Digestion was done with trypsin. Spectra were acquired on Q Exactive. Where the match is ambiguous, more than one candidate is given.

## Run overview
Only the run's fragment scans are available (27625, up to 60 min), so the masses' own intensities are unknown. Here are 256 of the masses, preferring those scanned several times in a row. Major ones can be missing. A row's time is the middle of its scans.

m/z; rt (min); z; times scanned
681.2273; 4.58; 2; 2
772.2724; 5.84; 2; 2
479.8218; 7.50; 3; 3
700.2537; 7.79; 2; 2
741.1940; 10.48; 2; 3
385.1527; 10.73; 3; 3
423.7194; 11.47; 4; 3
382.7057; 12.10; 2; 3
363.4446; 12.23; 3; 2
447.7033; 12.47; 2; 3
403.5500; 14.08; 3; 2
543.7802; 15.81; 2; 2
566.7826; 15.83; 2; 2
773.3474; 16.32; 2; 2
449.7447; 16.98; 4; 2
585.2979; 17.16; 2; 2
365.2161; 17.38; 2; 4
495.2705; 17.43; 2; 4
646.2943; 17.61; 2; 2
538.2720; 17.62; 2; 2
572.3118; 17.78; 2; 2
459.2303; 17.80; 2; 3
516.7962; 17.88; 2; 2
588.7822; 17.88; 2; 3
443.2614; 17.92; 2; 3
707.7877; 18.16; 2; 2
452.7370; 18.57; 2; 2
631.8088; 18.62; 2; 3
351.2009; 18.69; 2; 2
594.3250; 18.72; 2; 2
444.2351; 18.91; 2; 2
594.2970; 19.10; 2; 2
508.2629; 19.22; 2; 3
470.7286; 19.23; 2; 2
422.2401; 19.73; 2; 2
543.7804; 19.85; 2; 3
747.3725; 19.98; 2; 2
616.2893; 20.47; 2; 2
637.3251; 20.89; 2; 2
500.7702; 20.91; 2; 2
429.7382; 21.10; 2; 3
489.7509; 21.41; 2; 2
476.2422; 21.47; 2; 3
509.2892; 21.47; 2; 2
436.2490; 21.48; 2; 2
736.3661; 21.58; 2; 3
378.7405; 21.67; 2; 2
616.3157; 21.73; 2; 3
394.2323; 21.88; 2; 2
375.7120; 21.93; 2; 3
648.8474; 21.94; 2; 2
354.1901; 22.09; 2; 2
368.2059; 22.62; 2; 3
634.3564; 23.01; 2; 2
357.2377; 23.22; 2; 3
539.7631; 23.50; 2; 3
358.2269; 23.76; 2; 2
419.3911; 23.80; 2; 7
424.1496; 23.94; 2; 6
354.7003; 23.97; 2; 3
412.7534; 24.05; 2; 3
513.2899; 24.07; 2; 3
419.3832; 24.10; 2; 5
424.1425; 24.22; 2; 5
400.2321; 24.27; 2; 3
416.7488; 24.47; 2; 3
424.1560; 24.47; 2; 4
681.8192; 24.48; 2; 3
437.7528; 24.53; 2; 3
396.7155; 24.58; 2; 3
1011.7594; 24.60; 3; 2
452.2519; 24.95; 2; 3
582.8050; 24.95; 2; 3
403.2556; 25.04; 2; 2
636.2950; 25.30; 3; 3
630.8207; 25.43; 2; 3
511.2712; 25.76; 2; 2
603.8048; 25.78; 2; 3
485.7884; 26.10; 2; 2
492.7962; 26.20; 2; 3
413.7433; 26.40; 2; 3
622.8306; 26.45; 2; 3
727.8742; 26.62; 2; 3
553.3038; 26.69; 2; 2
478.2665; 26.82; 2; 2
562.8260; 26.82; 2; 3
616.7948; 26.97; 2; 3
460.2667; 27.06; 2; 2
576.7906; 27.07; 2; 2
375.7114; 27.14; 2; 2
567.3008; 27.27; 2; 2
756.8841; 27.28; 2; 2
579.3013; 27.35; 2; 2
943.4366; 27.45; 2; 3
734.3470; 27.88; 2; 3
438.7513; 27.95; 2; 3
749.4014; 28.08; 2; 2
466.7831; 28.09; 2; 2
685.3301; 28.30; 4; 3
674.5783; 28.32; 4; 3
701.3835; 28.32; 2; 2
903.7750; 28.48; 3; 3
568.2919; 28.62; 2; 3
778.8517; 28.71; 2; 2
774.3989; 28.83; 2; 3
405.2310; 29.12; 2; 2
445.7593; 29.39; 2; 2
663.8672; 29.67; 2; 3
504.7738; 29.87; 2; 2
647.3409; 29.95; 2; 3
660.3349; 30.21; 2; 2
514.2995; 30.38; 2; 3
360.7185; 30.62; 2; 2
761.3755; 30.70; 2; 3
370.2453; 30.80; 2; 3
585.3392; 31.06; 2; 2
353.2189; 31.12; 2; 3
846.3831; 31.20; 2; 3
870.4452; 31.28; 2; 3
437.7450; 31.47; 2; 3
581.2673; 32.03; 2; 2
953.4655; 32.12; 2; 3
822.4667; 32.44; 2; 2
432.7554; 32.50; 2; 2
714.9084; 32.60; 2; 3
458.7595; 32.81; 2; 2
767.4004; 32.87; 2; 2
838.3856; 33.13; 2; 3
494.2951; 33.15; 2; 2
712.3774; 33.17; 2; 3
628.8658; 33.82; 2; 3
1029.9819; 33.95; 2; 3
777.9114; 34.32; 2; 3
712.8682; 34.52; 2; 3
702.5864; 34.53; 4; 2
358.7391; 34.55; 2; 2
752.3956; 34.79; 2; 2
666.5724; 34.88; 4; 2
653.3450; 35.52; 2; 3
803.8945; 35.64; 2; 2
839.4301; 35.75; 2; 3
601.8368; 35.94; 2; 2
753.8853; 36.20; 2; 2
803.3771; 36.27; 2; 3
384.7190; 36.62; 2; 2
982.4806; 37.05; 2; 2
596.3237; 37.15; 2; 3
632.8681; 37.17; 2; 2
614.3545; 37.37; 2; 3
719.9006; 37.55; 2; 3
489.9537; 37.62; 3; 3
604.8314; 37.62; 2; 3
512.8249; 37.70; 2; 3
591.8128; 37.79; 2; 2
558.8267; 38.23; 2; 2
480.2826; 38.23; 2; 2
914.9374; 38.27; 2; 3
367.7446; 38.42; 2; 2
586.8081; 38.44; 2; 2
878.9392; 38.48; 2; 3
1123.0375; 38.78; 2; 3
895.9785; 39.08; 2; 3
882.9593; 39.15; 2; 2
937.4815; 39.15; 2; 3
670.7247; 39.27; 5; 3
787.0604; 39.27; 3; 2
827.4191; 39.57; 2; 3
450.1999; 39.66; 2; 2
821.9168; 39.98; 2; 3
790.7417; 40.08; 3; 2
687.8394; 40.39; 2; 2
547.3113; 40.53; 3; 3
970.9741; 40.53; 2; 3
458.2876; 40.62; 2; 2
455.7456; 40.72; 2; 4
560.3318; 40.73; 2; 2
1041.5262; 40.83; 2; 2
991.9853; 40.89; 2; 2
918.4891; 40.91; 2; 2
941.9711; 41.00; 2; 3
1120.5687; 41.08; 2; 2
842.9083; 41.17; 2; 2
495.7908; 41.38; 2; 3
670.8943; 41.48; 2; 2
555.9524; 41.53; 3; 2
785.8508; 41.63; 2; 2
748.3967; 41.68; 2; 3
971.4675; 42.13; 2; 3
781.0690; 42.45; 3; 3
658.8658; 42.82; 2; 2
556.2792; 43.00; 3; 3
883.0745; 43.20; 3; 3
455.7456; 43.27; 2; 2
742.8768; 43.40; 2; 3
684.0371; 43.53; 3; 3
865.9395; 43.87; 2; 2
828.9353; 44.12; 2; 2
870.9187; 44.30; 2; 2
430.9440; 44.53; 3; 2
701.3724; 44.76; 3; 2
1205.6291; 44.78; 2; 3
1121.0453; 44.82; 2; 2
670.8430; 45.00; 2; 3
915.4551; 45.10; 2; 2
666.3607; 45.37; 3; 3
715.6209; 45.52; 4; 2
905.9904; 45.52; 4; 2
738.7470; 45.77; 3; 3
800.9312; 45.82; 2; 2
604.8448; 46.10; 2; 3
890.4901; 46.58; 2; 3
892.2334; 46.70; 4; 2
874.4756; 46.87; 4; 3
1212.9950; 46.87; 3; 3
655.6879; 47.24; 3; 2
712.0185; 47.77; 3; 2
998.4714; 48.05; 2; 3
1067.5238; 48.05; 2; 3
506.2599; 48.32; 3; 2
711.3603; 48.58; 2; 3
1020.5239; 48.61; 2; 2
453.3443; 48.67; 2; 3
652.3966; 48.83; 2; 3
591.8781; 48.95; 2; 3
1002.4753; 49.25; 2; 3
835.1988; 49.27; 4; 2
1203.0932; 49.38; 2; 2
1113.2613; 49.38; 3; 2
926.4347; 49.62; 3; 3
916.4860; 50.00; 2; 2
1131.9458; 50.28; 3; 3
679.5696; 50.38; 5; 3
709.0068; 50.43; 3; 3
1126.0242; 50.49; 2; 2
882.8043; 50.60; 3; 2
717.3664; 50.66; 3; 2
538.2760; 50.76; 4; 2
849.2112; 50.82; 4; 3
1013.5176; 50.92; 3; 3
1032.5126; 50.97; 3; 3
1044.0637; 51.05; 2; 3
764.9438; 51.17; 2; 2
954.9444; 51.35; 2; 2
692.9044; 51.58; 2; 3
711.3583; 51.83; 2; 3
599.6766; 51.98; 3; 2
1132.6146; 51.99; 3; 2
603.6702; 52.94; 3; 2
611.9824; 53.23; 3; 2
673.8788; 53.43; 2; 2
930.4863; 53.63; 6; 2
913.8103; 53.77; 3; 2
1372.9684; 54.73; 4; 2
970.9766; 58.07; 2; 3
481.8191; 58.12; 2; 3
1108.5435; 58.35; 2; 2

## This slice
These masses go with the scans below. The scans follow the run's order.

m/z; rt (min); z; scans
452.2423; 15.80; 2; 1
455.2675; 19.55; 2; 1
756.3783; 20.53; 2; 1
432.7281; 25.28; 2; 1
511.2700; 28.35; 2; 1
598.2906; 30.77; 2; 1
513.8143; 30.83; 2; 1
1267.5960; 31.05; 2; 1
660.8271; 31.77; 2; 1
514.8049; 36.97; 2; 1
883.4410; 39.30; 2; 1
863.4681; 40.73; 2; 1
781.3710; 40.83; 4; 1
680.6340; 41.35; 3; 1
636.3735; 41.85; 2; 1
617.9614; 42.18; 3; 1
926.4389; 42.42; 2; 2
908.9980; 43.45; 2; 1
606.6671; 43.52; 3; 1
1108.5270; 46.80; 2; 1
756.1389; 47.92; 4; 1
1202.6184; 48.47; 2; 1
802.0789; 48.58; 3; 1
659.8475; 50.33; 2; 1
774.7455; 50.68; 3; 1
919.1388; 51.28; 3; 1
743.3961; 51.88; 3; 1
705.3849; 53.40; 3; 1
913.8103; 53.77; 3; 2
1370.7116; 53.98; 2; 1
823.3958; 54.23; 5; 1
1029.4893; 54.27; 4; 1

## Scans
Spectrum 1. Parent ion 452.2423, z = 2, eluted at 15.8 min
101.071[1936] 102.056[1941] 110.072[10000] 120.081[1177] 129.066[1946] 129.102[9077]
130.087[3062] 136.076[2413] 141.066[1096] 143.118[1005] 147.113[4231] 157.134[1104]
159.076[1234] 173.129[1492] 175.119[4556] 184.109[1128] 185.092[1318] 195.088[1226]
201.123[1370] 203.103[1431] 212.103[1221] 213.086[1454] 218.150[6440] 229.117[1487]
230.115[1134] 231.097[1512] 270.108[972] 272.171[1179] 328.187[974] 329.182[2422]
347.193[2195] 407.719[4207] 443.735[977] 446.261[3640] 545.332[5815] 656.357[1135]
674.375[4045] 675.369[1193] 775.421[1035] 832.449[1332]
What each peak is:
147.113 y1+
218.150 y2+
347.193 y3+
446.261 y4+
545.332 y5+
674.375 y6+
775.421 y7+
832.449 y8+
129.066 b2+
230.115 b3+
129.102 y1-H2O+
130.087 y1-NH3+
201.123 y2-NH3+
329.182 y3-H2O+
656.357 y6-H2O+
407.719 y8-H2O++
212.103 b3-H2O+
101.071 a2+
443.735 parent-NH3++
141.066 int GT-H2O
159.076 int GT
203.103 int TE-CO
213.086 int TE-H2O
229.117 int EV
231.097 int TE
328.187 int EVV
102.056 imm E
Peptide call: AGTEVVEAK (confidence 99%)

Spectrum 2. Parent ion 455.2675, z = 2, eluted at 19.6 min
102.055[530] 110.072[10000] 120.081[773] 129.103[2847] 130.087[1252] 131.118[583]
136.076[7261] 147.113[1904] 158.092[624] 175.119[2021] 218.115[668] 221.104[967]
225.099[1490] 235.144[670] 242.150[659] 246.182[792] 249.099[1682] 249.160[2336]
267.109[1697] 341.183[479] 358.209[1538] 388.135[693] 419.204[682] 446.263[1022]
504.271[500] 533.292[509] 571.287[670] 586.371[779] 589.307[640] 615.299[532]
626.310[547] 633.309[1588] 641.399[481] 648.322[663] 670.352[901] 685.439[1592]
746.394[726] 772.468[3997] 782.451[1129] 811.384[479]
What each peak is:
175.119 y1+
586.371 y5+
685.439 y6+
772.468 y7+
225.099 b2+
158.092 y1-NH3+
446.263 parent-H2O++
110.072 imm H
Peptide call: HSVQIGIR (confidence 98%)

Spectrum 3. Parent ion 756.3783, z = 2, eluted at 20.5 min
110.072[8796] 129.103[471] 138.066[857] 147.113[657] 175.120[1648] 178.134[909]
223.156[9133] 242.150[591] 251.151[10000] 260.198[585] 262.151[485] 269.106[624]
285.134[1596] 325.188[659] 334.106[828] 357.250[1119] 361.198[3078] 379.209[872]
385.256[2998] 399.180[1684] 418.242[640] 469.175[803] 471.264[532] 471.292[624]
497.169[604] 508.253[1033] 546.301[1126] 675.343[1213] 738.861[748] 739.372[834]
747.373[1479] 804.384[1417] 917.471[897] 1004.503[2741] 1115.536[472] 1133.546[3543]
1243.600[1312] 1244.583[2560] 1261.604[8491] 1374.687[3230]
What each peak is:
175.120 y1+
262.151 y2+
418.242 y4+
546.301 y5+
675.343 y6+
804.384 y7+
917.471 y8+
1004.503 y9+
1133.546 y10+
1261.604 y11+
1374.687 y12+
251.151 b2+
379.209 b3+
508.253 b4+
1115.536 y10-H2O+
1243.600 y11-H2O+
1244.583 y11-NH3+
361.198 b3-H2O+
223.156 a2+
747.373 parent-H2O++
242.150 int LQ
110.072 imm H
Peptide call: HLQESLEEQGVSR (confidence 99%)

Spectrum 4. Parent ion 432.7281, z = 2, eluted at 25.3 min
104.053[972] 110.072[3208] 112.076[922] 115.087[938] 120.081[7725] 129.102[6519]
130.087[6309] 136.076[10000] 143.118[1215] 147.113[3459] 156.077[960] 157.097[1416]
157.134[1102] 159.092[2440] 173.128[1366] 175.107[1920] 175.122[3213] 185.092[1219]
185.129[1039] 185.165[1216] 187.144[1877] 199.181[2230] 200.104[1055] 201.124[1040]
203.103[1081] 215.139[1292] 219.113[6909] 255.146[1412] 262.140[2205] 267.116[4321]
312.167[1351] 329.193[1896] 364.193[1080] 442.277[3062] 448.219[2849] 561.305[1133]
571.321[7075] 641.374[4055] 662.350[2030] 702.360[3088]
What each peak is:
147.113 y1+
262.140 y2+
448.219 y3+
561.305 y4+
662.350 y5+
203.103 b2+
129.102 y1-H2O+
130.087 y1-NH3+
185.092 b2-H2O+
175.107 a2+
159.092 imm W
Peptide call: TTTLWDK (confidence 99%)

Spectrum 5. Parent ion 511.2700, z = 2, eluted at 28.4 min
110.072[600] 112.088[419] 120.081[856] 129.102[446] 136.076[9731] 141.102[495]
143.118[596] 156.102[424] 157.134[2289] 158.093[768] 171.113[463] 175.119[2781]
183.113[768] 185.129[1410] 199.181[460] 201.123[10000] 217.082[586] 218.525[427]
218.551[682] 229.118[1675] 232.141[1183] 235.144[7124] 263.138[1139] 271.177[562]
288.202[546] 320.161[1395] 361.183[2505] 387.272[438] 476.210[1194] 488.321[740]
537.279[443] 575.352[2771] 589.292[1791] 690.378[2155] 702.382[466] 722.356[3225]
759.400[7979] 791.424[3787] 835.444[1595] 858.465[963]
What each peak is:
175.119 y1+
232.141 y2+
361.183 y3+
476.210 y4+
589.292 y5+
702.382 y6+
759.400 y7+
858.465 y8+
263.138 b2+
320.161 b3+
158.093 y1-NH3+
235.144 a2+
143.118 int GL-CO
171.113 int GL
201.123 int ID-CO
229.118 int ID
112.088 imm R-NH3
136.076 imm Y
Peptide call: YVGLIDEGR (confidence 99%)

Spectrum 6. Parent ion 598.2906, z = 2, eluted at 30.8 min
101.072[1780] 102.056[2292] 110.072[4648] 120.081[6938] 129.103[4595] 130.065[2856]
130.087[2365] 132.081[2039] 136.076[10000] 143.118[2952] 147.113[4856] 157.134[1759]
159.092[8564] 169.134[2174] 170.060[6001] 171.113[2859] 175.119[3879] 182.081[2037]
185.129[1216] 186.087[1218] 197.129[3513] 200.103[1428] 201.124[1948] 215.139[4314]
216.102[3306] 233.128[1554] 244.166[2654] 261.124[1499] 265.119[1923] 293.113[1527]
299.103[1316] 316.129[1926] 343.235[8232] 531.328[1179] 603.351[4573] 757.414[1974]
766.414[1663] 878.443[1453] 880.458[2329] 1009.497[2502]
What each peak is:
147.113 y1+
343.235 y3+
603.351 y5+
766.414 y6+
880.458 y7+
1009.497 y8+
316.129 b2+
129.103 y1-H2O+
130.087 y1-NH3+
102.056 imm E
136.076 imm Y
159.092 imm W
Peptide call: WENYPYPVK (confidence 99%)

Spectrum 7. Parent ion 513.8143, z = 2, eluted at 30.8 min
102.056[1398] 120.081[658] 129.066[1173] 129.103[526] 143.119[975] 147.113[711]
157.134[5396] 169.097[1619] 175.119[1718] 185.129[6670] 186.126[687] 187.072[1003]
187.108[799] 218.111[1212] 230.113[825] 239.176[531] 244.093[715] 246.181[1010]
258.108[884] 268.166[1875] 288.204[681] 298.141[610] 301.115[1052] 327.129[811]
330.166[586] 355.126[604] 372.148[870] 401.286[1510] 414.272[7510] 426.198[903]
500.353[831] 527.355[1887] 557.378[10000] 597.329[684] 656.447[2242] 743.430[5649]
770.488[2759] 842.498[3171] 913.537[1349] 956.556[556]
What each peak is:
147.113 y1+
246.181 y2+
414.272 y4+
527.355 y5+
743.430 y7+
842.498 y8+
913.537 y9+
185.129 b2+
129.103 y1-H2O+
157.134 a2+
169.097 int PA
187.108 int VS
268.166 int PAV
330.166 int SEL
102.056 imm E
Peptide call: LAVSELPAVK (confidence 99%)

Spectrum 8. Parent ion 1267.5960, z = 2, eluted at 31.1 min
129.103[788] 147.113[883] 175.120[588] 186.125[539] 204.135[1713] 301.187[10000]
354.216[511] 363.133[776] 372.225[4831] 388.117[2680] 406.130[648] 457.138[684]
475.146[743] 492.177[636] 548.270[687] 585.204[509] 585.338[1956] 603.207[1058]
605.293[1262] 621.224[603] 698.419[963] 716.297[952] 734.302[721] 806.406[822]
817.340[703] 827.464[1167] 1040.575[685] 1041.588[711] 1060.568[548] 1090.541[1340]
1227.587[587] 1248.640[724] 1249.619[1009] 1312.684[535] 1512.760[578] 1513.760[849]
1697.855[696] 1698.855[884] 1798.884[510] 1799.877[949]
What each peak is: nothing assigned
Peptide call: no peptide assigned

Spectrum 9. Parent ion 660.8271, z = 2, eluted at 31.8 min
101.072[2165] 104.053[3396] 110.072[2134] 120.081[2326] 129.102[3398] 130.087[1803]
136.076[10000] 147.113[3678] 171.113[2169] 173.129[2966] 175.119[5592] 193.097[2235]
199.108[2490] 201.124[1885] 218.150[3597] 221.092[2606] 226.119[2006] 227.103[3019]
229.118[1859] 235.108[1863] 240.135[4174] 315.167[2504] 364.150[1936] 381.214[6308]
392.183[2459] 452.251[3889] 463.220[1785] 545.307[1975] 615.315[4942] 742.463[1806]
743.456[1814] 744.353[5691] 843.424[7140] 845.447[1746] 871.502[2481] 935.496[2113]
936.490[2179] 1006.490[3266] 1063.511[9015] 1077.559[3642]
What each peak is:
147.113 y1+
218.150 y2+
381.214 y3+
452.251 y4+
615.315 y5+
744.353 y6+
843.424 y7+
1006.490 y8+
1063.511 y9+
315.167 b4+
129.102 y1-H2O+
130.087 y1-NH3+
201.124 y2-NH3+
240.135 b3-H2O+
171.113 int IG
193.097 int GY-CO
221.092 int GY
229.118 int VE
235.108 int YA
364.150 int EYA
392.183 int YVE
463.220 int VEYA
136.076 imm Y
Peptide call: GSIGYVEYAYAK (confidence 99%)

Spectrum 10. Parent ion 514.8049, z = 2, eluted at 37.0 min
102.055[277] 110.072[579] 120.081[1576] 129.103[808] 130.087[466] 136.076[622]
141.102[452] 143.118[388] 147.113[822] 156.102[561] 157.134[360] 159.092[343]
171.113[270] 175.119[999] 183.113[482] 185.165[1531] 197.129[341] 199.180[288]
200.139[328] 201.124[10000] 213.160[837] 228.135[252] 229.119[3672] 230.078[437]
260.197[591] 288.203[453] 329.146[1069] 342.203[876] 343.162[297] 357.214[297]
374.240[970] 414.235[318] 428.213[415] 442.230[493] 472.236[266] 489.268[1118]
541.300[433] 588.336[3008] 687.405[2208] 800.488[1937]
What each peak is:
147.113 y1+
260.197 y2+
374.240 y3+
489.268 y4+
588.336 y5+
687.405 y6+
800.488 y7+
229.119 b2+
342.203 b3+
129.103 y1-H2O+
130.087 y1-NH3+
357.214 y3-NH3+
472.236 y4-NH3+
201.124 a2+
185.165 int LV-CO
200.139 int NL-CO
213.160 int LV
228.135 int NL
230.078 int DN
329.146 int VDN
343.162 int DNL
428.213 int VVDN
442.230 int VDNL
Peptide call: DILVVDNLK (confidence 99%)

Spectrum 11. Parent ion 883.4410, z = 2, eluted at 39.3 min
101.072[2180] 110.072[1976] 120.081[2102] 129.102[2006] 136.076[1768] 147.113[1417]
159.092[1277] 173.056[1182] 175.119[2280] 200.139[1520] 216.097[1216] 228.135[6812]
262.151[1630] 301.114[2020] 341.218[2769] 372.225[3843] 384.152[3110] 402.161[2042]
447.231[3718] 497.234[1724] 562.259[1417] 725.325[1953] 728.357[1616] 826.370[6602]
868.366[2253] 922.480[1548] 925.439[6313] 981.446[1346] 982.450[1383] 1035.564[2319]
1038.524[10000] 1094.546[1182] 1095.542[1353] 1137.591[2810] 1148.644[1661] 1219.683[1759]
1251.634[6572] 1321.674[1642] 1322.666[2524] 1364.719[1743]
What each peak is:
175.119 y1+
262.151 y2+
447.231 y4+
562.259 y5+
725.325 y6+
826.370 y7+
925.439 y8+
1038.524 y9+
1137.591 y10+
1251.634 y11+
1364.719 y12+
173.056 b2+
301.114 b3+
402.161 b4+
728.357 b7+
384.152 b4-H2O+
497.234 b5-H2O+
200.139 int LN-CO
228.135 int LN
101.072 imm Q
136.076 imm Y
Peptide call: DGQTLNVLVTYDANSR (confidence 99%)
Probably mixed in: QASQMAILNANYIATR/2 at m/z 882.96, with y8+ 922.480, y9+ 1035.564, y10+ 1148.644, y11+ 1219.683

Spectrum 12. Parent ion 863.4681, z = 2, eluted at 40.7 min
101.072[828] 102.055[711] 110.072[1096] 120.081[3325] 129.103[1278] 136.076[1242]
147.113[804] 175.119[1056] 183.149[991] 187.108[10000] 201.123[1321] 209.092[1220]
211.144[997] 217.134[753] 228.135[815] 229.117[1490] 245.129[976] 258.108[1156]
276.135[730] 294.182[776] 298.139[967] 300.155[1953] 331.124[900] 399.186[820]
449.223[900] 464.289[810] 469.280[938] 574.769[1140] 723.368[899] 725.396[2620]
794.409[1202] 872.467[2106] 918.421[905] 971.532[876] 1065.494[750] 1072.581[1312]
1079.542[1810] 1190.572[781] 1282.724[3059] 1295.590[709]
What each peak is:
175.119 y1+
725.396 y7+
872.467 y8+
971.532 y9+
1072.581 y10+
1282.724 y12+
201.123 b2+
298.139 b3-H2O+
331.124 int SDGA
102.055 imm E
120.081 imm F
Peptide call: LSDGAPLTVFPGEVPAR (confidence 90%)

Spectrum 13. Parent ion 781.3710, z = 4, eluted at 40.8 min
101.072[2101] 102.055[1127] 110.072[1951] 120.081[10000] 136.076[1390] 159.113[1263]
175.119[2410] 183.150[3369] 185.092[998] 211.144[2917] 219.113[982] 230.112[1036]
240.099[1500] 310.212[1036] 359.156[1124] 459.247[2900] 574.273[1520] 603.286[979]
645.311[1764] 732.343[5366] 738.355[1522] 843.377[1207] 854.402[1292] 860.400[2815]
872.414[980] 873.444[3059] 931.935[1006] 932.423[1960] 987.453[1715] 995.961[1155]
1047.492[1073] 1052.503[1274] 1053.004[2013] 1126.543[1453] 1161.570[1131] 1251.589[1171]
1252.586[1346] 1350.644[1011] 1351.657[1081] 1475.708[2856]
What each peak is:
175.119 y1+
459.247 y3+
574.273 y4+
645.311 y5+
732.343 y6+
860.400 y7+
1475.708 y13+
738.355 y13++
931.935 y16++
995.961 y17++
1052.503 y18++
230.112 b2+
359.156 b3+
872.414 b8+
843.377 y7-NH3+
987.453 y17-NH3++
854.402 b8-H2O+
101.072 a1+
219.113 int AF
102.055 imm E
110.072 imm H
120.081 imm F
136.076 imm Y
1053.004 y18++ M+1
Peptide call: QTEQQSVAFLQSYHPGLNSFQSADFHR (confidence 90%)

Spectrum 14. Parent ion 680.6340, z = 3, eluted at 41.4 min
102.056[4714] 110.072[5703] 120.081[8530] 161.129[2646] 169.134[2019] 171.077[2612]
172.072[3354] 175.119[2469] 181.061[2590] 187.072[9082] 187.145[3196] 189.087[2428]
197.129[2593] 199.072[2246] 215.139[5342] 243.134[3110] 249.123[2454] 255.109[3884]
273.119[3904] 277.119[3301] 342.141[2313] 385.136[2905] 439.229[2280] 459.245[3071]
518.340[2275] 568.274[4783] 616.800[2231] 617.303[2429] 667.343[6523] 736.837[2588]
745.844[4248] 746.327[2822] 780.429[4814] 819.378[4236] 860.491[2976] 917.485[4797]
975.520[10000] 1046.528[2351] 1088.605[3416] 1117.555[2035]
What each peak is:
175.119 y1+
439.229 y3+
568.274 y4+
667.343 y5+
780.429 y6+
917.485 y7+
459.245 y7++
1046.528 y8+
616.800 y10++
745.844 y12++
819.378 y13++
736.837 y12-H2O++
199.072 b2-H2O+
385.136 b4-H2O+
102.056 a1+
189.087 a2+
187.072 int GE
249.123 int EF-CO
277.119 int EF
110.072 imm H
120.081 imm F
617.303 y10++ M+1
Peptide call: ESGEFEEDAEHLVEYTR (confidence 99%)

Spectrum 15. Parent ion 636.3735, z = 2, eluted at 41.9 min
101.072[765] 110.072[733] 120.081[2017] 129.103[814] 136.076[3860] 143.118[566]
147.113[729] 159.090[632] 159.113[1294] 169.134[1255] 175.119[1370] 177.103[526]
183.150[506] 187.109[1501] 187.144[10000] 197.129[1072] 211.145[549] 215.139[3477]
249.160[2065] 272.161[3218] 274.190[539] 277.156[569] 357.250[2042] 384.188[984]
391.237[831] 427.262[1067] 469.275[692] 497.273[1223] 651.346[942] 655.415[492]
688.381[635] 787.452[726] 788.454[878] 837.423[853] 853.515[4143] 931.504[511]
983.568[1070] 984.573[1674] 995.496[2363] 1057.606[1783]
What each peak is:
147.113 y1+
357.250 y3+
655.415 y6+
853.515 y8+
427.262 y8++
1057.606 y10+
215.139 b2+
272.161 b3+
129.103 y1-H2O+
197.129 b2-H2O+
187.144 a2+
183.150 int LP-CO
211.145 int LP
384.188 int PTAN
497.273 int PTANL
120.081 imm F
Peptide call: TIGFPTANLPLK (confidence 99%)

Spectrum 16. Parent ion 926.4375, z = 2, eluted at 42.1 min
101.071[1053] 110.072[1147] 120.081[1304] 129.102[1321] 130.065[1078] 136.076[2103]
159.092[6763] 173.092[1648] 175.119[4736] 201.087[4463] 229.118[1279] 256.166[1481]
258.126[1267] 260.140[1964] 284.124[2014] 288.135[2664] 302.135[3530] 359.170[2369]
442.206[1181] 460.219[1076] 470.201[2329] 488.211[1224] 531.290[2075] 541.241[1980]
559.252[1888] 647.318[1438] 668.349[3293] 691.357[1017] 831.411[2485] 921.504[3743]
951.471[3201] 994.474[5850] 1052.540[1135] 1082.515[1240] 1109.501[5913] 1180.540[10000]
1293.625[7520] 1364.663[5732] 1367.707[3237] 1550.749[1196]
What each peak is:
175.119 y1+
531.290 y4+
668.349 y5+
831.411 y6+
994.474 y7+
1109.501 y8+
1180.540 y9+
1293.625 y10+
647.318 y10++
1364.663 y11+
1550.749 y12+
201.087 b2+
302.135 b3+
488.211 b4+
559.252 b5+
284.124 b3-H2O+
470.201 b4-H2O+
541.241 b5-H2O+
173.092 a2+
460.219 a4+
229.118 int LD
256.166 int ALA
258.126 int WA
260.140 int TW-CO
288.135 int TW
359.170 int TWA
101.071 imm Q
110.072 imm H
136.076 imm Y
159.092 imm W
Peptide call: AETWALADYYHQLDR (confidence 99%)

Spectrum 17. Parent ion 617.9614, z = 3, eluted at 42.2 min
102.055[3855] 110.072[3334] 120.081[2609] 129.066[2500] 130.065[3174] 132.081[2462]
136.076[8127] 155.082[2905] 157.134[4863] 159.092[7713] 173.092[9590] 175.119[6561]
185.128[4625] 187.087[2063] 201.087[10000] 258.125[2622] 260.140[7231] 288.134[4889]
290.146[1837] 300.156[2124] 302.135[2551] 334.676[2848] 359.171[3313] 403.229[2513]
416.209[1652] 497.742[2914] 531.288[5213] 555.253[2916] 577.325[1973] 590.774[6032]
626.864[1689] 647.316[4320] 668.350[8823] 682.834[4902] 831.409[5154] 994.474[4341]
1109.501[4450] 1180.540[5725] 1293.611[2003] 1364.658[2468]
The same neutral mass as scan 16, in a different charge state and at about the same time. Recurring here: that scan's y5+, y6+, y7+, y8+, y9+, y10+, y10++ and y11+.
What each peak is:
175.119 y1+
290.146 y2+
403.229 y3+
531.288 y4+
668.350 y5+
334.676 y5++
831.409 y6+
416.209 y6++
994.474 y7+
497.742 y7++
1109.501 y8+
555.253 y8++
1180.540 y9+
590.774 y9++
1293.611 y10+
647.316 y10++
1364.658 y11+
682.834 y11++
201.087 b2+
302.135 b3+
173.092 a2+
157.134 int AL-CO
185.128 int AL
258.125 int WA
260.140 int TW-CO
288.134 int TW
300.156 int LAD
359.171 int TWA
102.055 imm E
110.072 imm H
136.076 imm Y
159.092 imm W
Peptide call: AETWALADYYHQLDR (confidence 99%)

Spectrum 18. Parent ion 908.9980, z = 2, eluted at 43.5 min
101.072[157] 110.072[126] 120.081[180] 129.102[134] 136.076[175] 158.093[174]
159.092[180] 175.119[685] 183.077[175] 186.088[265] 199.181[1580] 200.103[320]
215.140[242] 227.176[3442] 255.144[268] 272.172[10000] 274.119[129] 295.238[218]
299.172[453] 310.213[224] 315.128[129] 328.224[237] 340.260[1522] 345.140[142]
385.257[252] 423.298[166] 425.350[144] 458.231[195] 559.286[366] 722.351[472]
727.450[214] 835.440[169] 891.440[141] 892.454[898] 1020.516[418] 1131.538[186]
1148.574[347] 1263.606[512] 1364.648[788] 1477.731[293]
What each peak is:
175.119 y1+
272.172 y2+
559.286 y5+
722.351 y6+
835.440 y7+
892.454 y8+
1020.516 y9+
1148.574 y10+
1263.606 y11+
1364.648 y12+
1477.731 y13+
227.176 b2+
340.260 b3+
158.093 y1-NH3+
255.144 y2-NH3+
1131.538 y10-NH3+
199.181 a2+
186.088 int QG
215.140 int LT
299.172 int QGL
310.213 int LLT-H2O
328.224 int LLT
345.140 int TDQ
101.072 imm Q
136.076 imm Y
Peptide call: LLLLTDQQGLYTADPR (confidence 99%)

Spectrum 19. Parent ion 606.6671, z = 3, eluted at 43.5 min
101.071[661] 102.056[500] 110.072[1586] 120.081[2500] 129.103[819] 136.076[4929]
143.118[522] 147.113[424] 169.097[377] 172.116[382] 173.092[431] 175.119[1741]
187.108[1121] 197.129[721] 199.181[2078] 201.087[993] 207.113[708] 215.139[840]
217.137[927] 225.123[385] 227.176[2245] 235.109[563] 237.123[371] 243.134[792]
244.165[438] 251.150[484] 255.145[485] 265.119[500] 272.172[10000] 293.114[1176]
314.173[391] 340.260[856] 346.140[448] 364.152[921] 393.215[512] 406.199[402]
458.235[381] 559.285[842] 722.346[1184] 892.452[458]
What each peak is:
175.119 y1+
272.172 y2+
458.235 y4+
559.285 y5+
722.346 y6+
892.452 y8+
227.176 b2+
340.260 b3+
255.145 y2-NH3+
199.181 a2+
173.092 int TA
197.129 int LT-H2O
215.139 int LT
237.123 int YT-CO
265.119 int YT
101.071 imm Q
136.076 imm Y
Peptide call: LLLLTDQQGLYTADPR selected as M+1 (confidence 99%)

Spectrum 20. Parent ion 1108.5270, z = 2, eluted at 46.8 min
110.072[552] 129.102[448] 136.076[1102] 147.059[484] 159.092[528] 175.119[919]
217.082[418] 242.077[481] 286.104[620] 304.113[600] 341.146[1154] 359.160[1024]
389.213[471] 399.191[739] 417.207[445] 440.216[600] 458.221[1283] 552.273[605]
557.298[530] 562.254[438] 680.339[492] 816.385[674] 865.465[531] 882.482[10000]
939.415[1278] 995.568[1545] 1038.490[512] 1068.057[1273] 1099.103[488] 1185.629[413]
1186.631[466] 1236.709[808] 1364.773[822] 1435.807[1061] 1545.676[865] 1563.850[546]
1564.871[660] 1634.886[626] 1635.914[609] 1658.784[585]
What each peak is: nothing assigned
Peptide call: no confident match
Seems to contain ions of: SESLYAQAQQLIPGGVNSPVR/2 at m/z 1107.59, with y1+ 175.119, b2+ 217.082, b3+ 304.113, y9+ 882.482, y10+ 995.568, y12+ 1236.709, y13+ 1364.773, y14+ 1435.807, y16+ 1634.886

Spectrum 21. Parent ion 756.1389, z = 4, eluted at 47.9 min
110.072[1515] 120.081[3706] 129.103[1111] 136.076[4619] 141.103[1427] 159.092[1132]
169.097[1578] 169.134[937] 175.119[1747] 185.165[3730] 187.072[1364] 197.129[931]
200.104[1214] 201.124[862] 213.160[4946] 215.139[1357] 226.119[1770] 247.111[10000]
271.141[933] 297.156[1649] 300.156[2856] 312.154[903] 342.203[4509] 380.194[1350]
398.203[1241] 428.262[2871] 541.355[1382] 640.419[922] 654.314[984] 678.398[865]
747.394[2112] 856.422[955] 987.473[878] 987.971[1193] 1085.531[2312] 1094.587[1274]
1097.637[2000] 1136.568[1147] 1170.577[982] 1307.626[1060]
What each peak is:
175.119 y1+
1170.577 y11+
1307.626 y12+
654.314 y12++
856.422 y16++
987.473 y18++
1085.531 y20++
213.160 b2+
342.203 b3+
185.165 a2+
141.103 int PA-CO
169.097 int PA
169.134 int PV-CO
197.129 int PV
200.104 int AGA
226.119 int PAG
297.156 int PAGA
312.154 int PVD
398.203 int PAGAT
110.072 imm H
120.081 imm F
136.076 imm Y
987.971 y18++ M+1
Peptide call: IVELPAGATPVDFAYAVHTDIGHAC(pam)VGAR (confidence 90%)
Probably mixed in: DALLSEQLVLPGVR/2 at m/z 755.44, with b2+ 187.072, b3+ 300.156, y4+ 428.262, y6+ 640.419, y10+ 1097.637

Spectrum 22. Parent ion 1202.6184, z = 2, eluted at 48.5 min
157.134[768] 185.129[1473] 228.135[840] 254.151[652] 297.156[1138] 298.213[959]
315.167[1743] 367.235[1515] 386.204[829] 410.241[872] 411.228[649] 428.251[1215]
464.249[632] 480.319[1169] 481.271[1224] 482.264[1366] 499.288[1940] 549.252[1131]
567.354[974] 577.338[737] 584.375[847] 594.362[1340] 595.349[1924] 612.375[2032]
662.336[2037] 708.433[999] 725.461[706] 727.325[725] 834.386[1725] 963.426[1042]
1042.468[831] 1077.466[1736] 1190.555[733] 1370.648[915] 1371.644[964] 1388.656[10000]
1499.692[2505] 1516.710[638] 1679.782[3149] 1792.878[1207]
What each peak is:
549.252 y5+
662.336 y6+
834.386 y8+
963.426 y9+
1077.466 y10+
1190.555 y11+
1388.656 y13+
1516.710 y14+
1679.782 y15+
185.129 b2+
298.213 b3+
499.288 b5+
612.375 b6+
725.461 b7+
1370.648 y13-H2O+
1499.692 y14-NH3+
482.264 b5-NH3+
594.362 b6-H2O+
595.349 b6-NH3+
708.433 b7-NH3+
157.134 a2+
584.375 a6+
228.135 int LN
297.156 int LNS-H2O
315.167 int LNS
428.251 int LLNS
1371.644 y13-H2O+ M+1
Peptide call: ALLNSLIYQPTLNEGDLSDEAK (confidence 98%)

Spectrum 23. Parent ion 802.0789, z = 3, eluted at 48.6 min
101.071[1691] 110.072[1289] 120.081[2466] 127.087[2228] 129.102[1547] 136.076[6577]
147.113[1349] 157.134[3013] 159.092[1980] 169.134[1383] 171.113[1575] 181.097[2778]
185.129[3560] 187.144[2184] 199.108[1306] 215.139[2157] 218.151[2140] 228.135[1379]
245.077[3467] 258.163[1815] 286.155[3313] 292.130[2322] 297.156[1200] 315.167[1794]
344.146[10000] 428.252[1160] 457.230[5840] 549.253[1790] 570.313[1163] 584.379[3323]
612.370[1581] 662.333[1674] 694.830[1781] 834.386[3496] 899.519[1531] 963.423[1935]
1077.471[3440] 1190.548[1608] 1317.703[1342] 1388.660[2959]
The same neutral mass as scan 22, at another charge and at about the same time. Recurring here: scan 22's b6+, y5+, y6+, y8+, y9+, y10+, y11+ and y13+.
What each peak is:
147.113 y1+
218.151 y2+
549.253 y5+
662.333 y6+
834.386 y8+
963.423 y9+
1077.471 y10+
1190.548 y11+
1388.660 y13+
694.830 y13++
185.129 b2+
612.370 b6+
129.102 y1-H2O+
157.134 a2+
584.379 a6+
297.156 int LNS-H2O
315.167 int LNS
428.252 int LLNS
101.071 imm Q
136.076 imm Y
Peptide call: ALLNSLIYQPTLNEGDLSDEAK (confidence 99%)

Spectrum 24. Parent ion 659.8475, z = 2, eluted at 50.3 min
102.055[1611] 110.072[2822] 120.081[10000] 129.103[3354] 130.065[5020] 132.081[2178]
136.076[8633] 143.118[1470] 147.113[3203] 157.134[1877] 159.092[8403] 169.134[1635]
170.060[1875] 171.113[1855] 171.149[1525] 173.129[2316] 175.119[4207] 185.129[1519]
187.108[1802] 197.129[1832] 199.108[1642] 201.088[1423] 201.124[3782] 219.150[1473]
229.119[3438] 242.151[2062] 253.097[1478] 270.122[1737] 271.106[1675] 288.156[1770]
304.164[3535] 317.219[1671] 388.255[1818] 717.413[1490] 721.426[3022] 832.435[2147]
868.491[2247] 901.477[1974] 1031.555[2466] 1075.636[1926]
What each peak is:
147.113 y1+
317.219 y3+
388.255 y4+
721.426 y7+
868.491 y8+
1031.555 y9+
129.103 y1-H2O+
270.122 b2-H2O+
242.151 int AAV
120.081 imm F
136.076 imm Y
159.092 imm W
Peptide call: WTYFGYLAAVK (confidence 99%)

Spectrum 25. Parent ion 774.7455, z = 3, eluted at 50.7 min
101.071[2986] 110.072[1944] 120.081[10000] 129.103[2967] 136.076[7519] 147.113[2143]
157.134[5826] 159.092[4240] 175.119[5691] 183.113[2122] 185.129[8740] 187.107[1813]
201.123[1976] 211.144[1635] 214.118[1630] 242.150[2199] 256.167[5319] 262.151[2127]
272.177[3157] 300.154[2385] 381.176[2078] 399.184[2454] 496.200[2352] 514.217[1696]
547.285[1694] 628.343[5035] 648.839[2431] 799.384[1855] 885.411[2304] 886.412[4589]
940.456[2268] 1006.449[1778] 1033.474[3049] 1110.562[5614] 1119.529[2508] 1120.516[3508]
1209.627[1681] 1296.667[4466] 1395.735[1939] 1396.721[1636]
What each peak is:
175.119 y1+
547.285 y5+
940.456 y8+
1110.562 y10+
1209.627 y11+
1296.667 y12+
648.839 y12++
1395.735 y13+
185.129 b2+
256.167 b3+
157.134 a2+
300.154 int AID
101.071 imm Q
110.072 imm H
159.092 imm W
Peptide call: LAAIDAWSVVSVGLQQHAETAR (confidence 90%)

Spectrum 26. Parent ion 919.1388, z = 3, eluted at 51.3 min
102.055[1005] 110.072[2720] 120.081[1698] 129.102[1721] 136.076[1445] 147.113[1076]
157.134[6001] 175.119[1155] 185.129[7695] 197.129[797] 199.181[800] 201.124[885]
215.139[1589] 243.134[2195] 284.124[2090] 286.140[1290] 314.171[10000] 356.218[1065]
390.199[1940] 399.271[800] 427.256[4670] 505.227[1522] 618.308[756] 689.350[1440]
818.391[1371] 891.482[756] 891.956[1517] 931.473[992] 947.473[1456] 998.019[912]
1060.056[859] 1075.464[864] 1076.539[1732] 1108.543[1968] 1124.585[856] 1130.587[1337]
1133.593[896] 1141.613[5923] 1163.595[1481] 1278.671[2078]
What each peak is:
147.113 y1+
390.199 y3+
505.227 y4+
618.308 y5+
689.350 y6+
818.391 y7+
931.473 y8+
1141.613 y10+
1278.671 y11+
891.956 y16++
1108.543 y20++
185.129 b2+
314.171 b3+
427.256 b4+
129.102 y1-H2O+
1124.585 y10-NH3+
947.473 y17-NH3++
1076.539 y20-CH4SO++
157.134 a2+
215.139 int IE-CO
243.134 int IE
356.218 int IEL
102.055 imm E
110.072 imm H
136.076 imm Y
Peptide call: AIELLGTM(ox)QGGYNIHPLIEALDNEK (confidence 99%)

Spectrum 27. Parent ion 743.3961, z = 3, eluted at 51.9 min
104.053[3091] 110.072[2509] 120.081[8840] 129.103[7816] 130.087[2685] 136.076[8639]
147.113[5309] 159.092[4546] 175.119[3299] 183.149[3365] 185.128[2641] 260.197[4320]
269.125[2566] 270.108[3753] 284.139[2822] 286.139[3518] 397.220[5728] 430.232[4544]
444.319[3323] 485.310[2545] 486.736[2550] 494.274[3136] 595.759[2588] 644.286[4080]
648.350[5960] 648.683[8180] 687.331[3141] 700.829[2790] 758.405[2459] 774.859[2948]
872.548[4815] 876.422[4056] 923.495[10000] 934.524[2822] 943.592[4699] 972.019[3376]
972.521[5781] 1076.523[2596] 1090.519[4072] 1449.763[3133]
What each peak is:
147.113 y1+
260.197 y2+
444.319 y4+
872.548 y8+
943.592 y9+
1449.763 y13+
923.495 y18++
972.019 y19++
648.350 y19+++
286.139 b3+
129.103 y1-H2O+
130.087 y1-NH3+
269.125 int PGGG
397.220 int PGGGK
494.274 int PPGGGK
104.053 imm M
136.076 imm Y
648.683 y19+++ M+1
972.521 y19++ M+1
Peptide call: GDLPPGGGKPDMYATDLVALLK (confidence 90%)

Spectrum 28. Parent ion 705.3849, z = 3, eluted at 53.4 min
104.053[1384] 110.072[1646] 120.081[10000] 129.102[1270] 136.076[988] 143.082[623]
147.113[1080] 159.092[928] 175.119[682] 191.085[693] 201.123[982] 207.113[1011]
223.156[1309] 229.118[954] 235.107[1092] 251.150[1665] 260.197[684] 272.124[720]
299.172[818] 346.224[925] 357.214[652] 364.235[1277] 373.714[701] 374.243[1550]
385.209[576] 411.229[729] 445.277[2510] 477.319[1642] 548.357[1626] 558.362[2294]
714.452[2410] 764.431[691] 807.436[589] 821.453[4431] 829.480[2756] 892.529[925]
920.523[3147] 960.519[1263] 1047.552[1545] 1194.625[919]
What each peak is:
147.113 y1+
260.197 y2+
374.243 y3+
445.277 y4+
558.362 y5+
714.452 y7+
829.480 y8+
960.519 y9+
1047.552 y10+
1194.625 y11+
251.150 b2+
364.235 b3+
477.319 b4+
548.357 b5+
764.431 b7+
821.453 b8+
411.229 b8++
920.523 b9+
129.102 y1-H2O+
357.214 y3-NH3+
346.224 b3-H2O+
373.714 b7-H2O++
223.156 a2+
892.529 a9+
207.113 int FS-CO
235.107 int FS
272.124 int DGV
299.172 int IAN
385.209 int DGVI
104.053 imm M
110.072 imm H
120.081 imm F
Peptide call: HILIATDGVFSMDGVIANLK (confidence 99%)

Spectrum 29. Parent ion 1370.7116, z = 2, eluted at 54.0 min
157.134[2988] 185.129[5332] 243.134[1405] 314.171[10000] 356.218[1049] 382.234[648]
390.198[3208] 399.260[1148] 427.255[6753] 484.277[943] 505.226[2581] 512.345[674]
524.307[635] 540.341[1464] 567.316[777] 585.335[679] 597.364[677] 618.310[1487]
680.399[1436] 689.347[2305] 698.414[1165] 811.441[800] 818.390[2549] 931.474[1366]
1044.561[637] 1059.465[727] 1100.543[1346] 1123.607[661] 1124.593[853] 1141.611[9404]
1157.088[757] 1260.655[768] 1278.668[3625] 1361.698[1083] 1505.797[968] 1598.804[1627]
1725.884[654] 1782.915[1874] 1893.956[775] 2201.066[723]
What each peak is:
390.198 y3+
505.226 y4+
618.310 y5+
689.347 y6+
818.390 y7+
931.474 y8+
1044.561 y9+
1141.611 y10+
1278.668 y11+
1505.797 y13+
1725.884 y15+
1782.915 y16+
1100.543 y20++
1157.088 y21++
185.129 b2+
314.171 b3+
427.255 b4+
540.341 b5+
597.364 b6+
698.414 b7+
1598.804 b15+
1123.607 y10-H2O+
1124.593 y10-NH3+
1260.655 y11-H2O+
680.399 b7-H2O+
811.441 b8-H2O+
157.134 a2+
399.260 a4+
512.345 a5+
1361.698 parent-NH3++
243.134 int IE
356.218 int IEL
524.307 int PLIEA
Peptide call: AIELLGTMQGGYNIHPLIEALDNEK selected as M+1 (confidence 99%)

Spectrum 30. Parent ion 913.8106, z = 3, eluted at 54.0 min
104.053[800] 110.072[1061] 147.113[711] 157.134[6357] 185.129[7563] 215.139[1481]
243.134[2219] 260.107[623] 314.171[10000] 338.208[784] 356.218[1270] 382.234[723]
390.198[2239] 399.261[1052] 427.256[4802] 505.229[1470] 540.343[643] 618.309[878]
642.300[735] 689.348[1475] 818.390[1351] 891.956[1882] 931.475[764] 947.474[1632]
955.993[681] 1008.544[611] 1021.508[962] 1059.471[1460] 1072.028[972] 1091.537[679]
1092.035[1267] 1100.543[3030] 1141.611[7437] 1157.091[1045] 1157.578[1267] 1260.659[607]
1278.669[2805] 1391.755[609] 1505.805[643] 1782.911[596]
Relative to scan 26, the neutral mass is about 15.98 Da lighter. Recurring here: scan 26's y4+, y5+, y6+, y7+, y8+, y10+, y11+ and y16++. Shifted by that mass, divided by the ion's charge: scan 26's y20++ to 1100.543.
What each peak is:
147.113 y1+
390.198 y3+
505.229 y4+
618.309 y5+
689.348 y6+
818.390 y7+
931.475 y8+
1141.611 y10+
1278.669 y11+
1391.755 y12+
1505.805 y13+
1782.911 y16+
891.956 y16++
955.993 y17++
1021.508 y18++
1072.028 y19++
1100.543 y20++
1157.091 y21++
185.129 b2+
314.171 b3+
427.256 b4+
540.343 b5+
1260.659 y11-H2O+
947.474 y17-NH3++
1091.537 y20-H2O++
1092.035 y20-NH3++
157.134 a2+
399.261 a4+
215.139 int IE-CO
243.134 int IE
260.107 int MQ
338.208 int IEL-H2O
356.218 int IEL
104.053 imm M
110.072 imm H
Peptide call: AIELLGTMQGGYNIHPLIEALDNEK (confidence 99%)

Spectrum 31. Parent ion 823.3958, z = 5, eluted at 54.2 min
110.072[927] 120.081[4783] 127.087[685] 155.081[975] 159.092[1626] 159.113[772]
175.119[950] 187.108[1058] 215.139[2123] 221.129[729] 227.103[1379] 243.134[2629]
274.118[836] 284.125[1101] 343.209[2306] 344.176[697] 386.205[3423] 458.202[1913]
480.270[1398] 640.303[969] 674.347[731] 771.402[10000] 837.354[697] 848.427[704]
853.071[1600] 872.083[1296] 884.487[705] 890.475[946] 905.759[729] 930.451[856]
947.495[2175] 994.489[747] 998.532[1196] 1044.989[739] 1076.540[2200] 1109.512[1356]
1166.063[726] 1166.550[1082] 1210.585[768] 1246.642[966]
What each peak is:
175.119 y1+
343.209 y3+
480.270 y4+
674.347 y6+
771.402 y7+
386.205 y7++
884.487 y8+
998.532 y9+
848.427 y15++
1044.989 y18++
1109.512 y19++
1166.063 y20++
853.071 y22+++
872.083 y23+++
905.759 y24+++
243.134 b2+
994.489 b9+
1210.585 b11-H2O+
215.139 a2+
127.087 int GP-CO
155.081 int GP
159.113 int SV-CO
187.108 int SV
227.103 int PE
284.125 int GPE
110.072 imm H
120.081 imm F
Peptide call: IETFFGELGFSVATGPEIEDDYHNFDALNIPGHHPAR (confidence 90%)

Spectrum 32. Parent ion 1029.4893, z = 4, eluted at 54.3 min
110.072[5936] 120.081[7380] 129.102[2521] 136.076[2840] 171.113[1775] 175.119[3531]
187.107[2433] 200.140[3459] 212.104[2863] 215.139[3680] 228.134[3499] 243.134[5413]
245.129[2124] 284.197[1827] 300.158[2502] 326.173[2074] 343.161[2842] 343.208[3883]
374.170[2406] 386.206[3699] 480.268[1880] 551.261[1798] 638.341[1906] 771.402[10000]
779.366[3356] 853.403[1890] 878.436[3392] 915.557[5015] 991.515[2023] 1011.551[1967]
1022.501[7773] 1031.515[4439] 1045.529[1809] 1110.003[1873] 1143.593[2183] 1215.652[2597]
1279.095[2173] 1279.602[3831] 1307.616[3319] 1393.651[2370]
What each peak is:
175.119 y1+
343.208 y3+
480.268 y4+
771.402 y7+
386.206 y7++
1279.095 y22++
1307.616 y23++
1393.651 y25++
243.134 b2+
326.173 b3-H2O+
215.139 a2+
171.113 int LG
187.107 int SV
200.140 int LN-CO
228.134 int LN
300.158 int GEL
110.072 imm H
120.081 imm F
136.076 imm Y
1279.602 y22++ M+1
Peptide call: IETFFGELGFSVATGPEIEDDYHNFDALNIPGHHPAR selected as M+2 (confidence 25%); IETFFGELGFSVATGPEIEDDYHN(deam)FDALNIPGHHPAR selected as M+1 (confidence 15%); IETFFGELGFSVATGPEIEDDYHNFDALN(deam)IPGHHPAR selected as M+1 (confidence 15%)

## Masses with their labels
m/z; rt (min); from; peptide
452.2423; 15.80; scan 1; AGTEVVEAK
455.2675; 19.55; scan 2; HSVQIGIR
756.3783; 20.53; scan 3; HLQESLEEQGVSR
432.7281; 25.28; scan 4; TTTLWDK
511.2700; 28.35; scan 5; YVGLIDEGR
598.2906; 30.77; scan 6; WENYPYPVK
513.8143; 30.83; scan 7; LAVSELPAVK
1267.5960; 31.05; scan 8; unknown
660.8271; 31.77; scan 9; GSIGYVEYAYAK
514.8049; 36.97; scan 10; DILVVDNLK
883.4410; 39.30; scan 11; DGQTLNVLVTYDANSR
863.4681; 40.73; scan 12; LSDGAPLTVFPGEVPAR
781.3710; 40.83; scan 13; QTEQQSVAFLQSYHPGLNSFQSADFHR
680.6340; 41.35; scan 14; ESGEFEEDAEHLVEYTR
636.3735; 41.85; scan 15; TIGFPTANLPLK
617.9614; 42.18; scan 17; AETWALADYYHQLDR
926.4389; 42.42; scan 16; AETWALADYYHQLDR
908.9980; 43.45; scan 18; LLLLTDQQGLYTADPR
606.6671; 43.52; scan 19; LLLLTDQQGLYTADPR selected as M+1
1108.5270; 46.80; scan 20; unknown
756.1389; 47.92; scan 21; IVELPAGATPVDFAYAVHTDIGHAC(pam)VGAR
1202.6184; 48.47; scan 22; ALLNSLIYQPTLNEGDLSDEAK
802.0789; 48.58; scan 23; ALLNSLIYQPTLNEGDLSDEAK
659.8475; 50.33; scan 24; WTYFGYLAAVK
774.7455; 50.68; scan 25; LAAIDAWSVVSVGLQQHAETAR
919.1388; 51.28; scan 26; AIELLGTM(ox)QGGYNIHPLIEALDNEK
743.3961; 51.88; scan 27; GDLPPGGGKPDMYATDLVALLK
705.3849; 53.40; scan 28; HILIATDGVFSMDGVIANLK
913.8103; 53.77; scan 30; AIELLGTMQGGYNIHPLIEALDNEK
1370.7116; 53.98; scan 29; AIELLGTMQGGYNIHPLIEALDNEK selected as M+1
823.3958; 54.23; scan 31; IETFFGELGFSVATGPEIEDDYHNFDALNIPGHHPAR
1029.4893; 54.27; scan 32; IETFFGELGFSVATGPEIEDDYHNFDALNIPGHHPAR selected as M+2 (only a guess)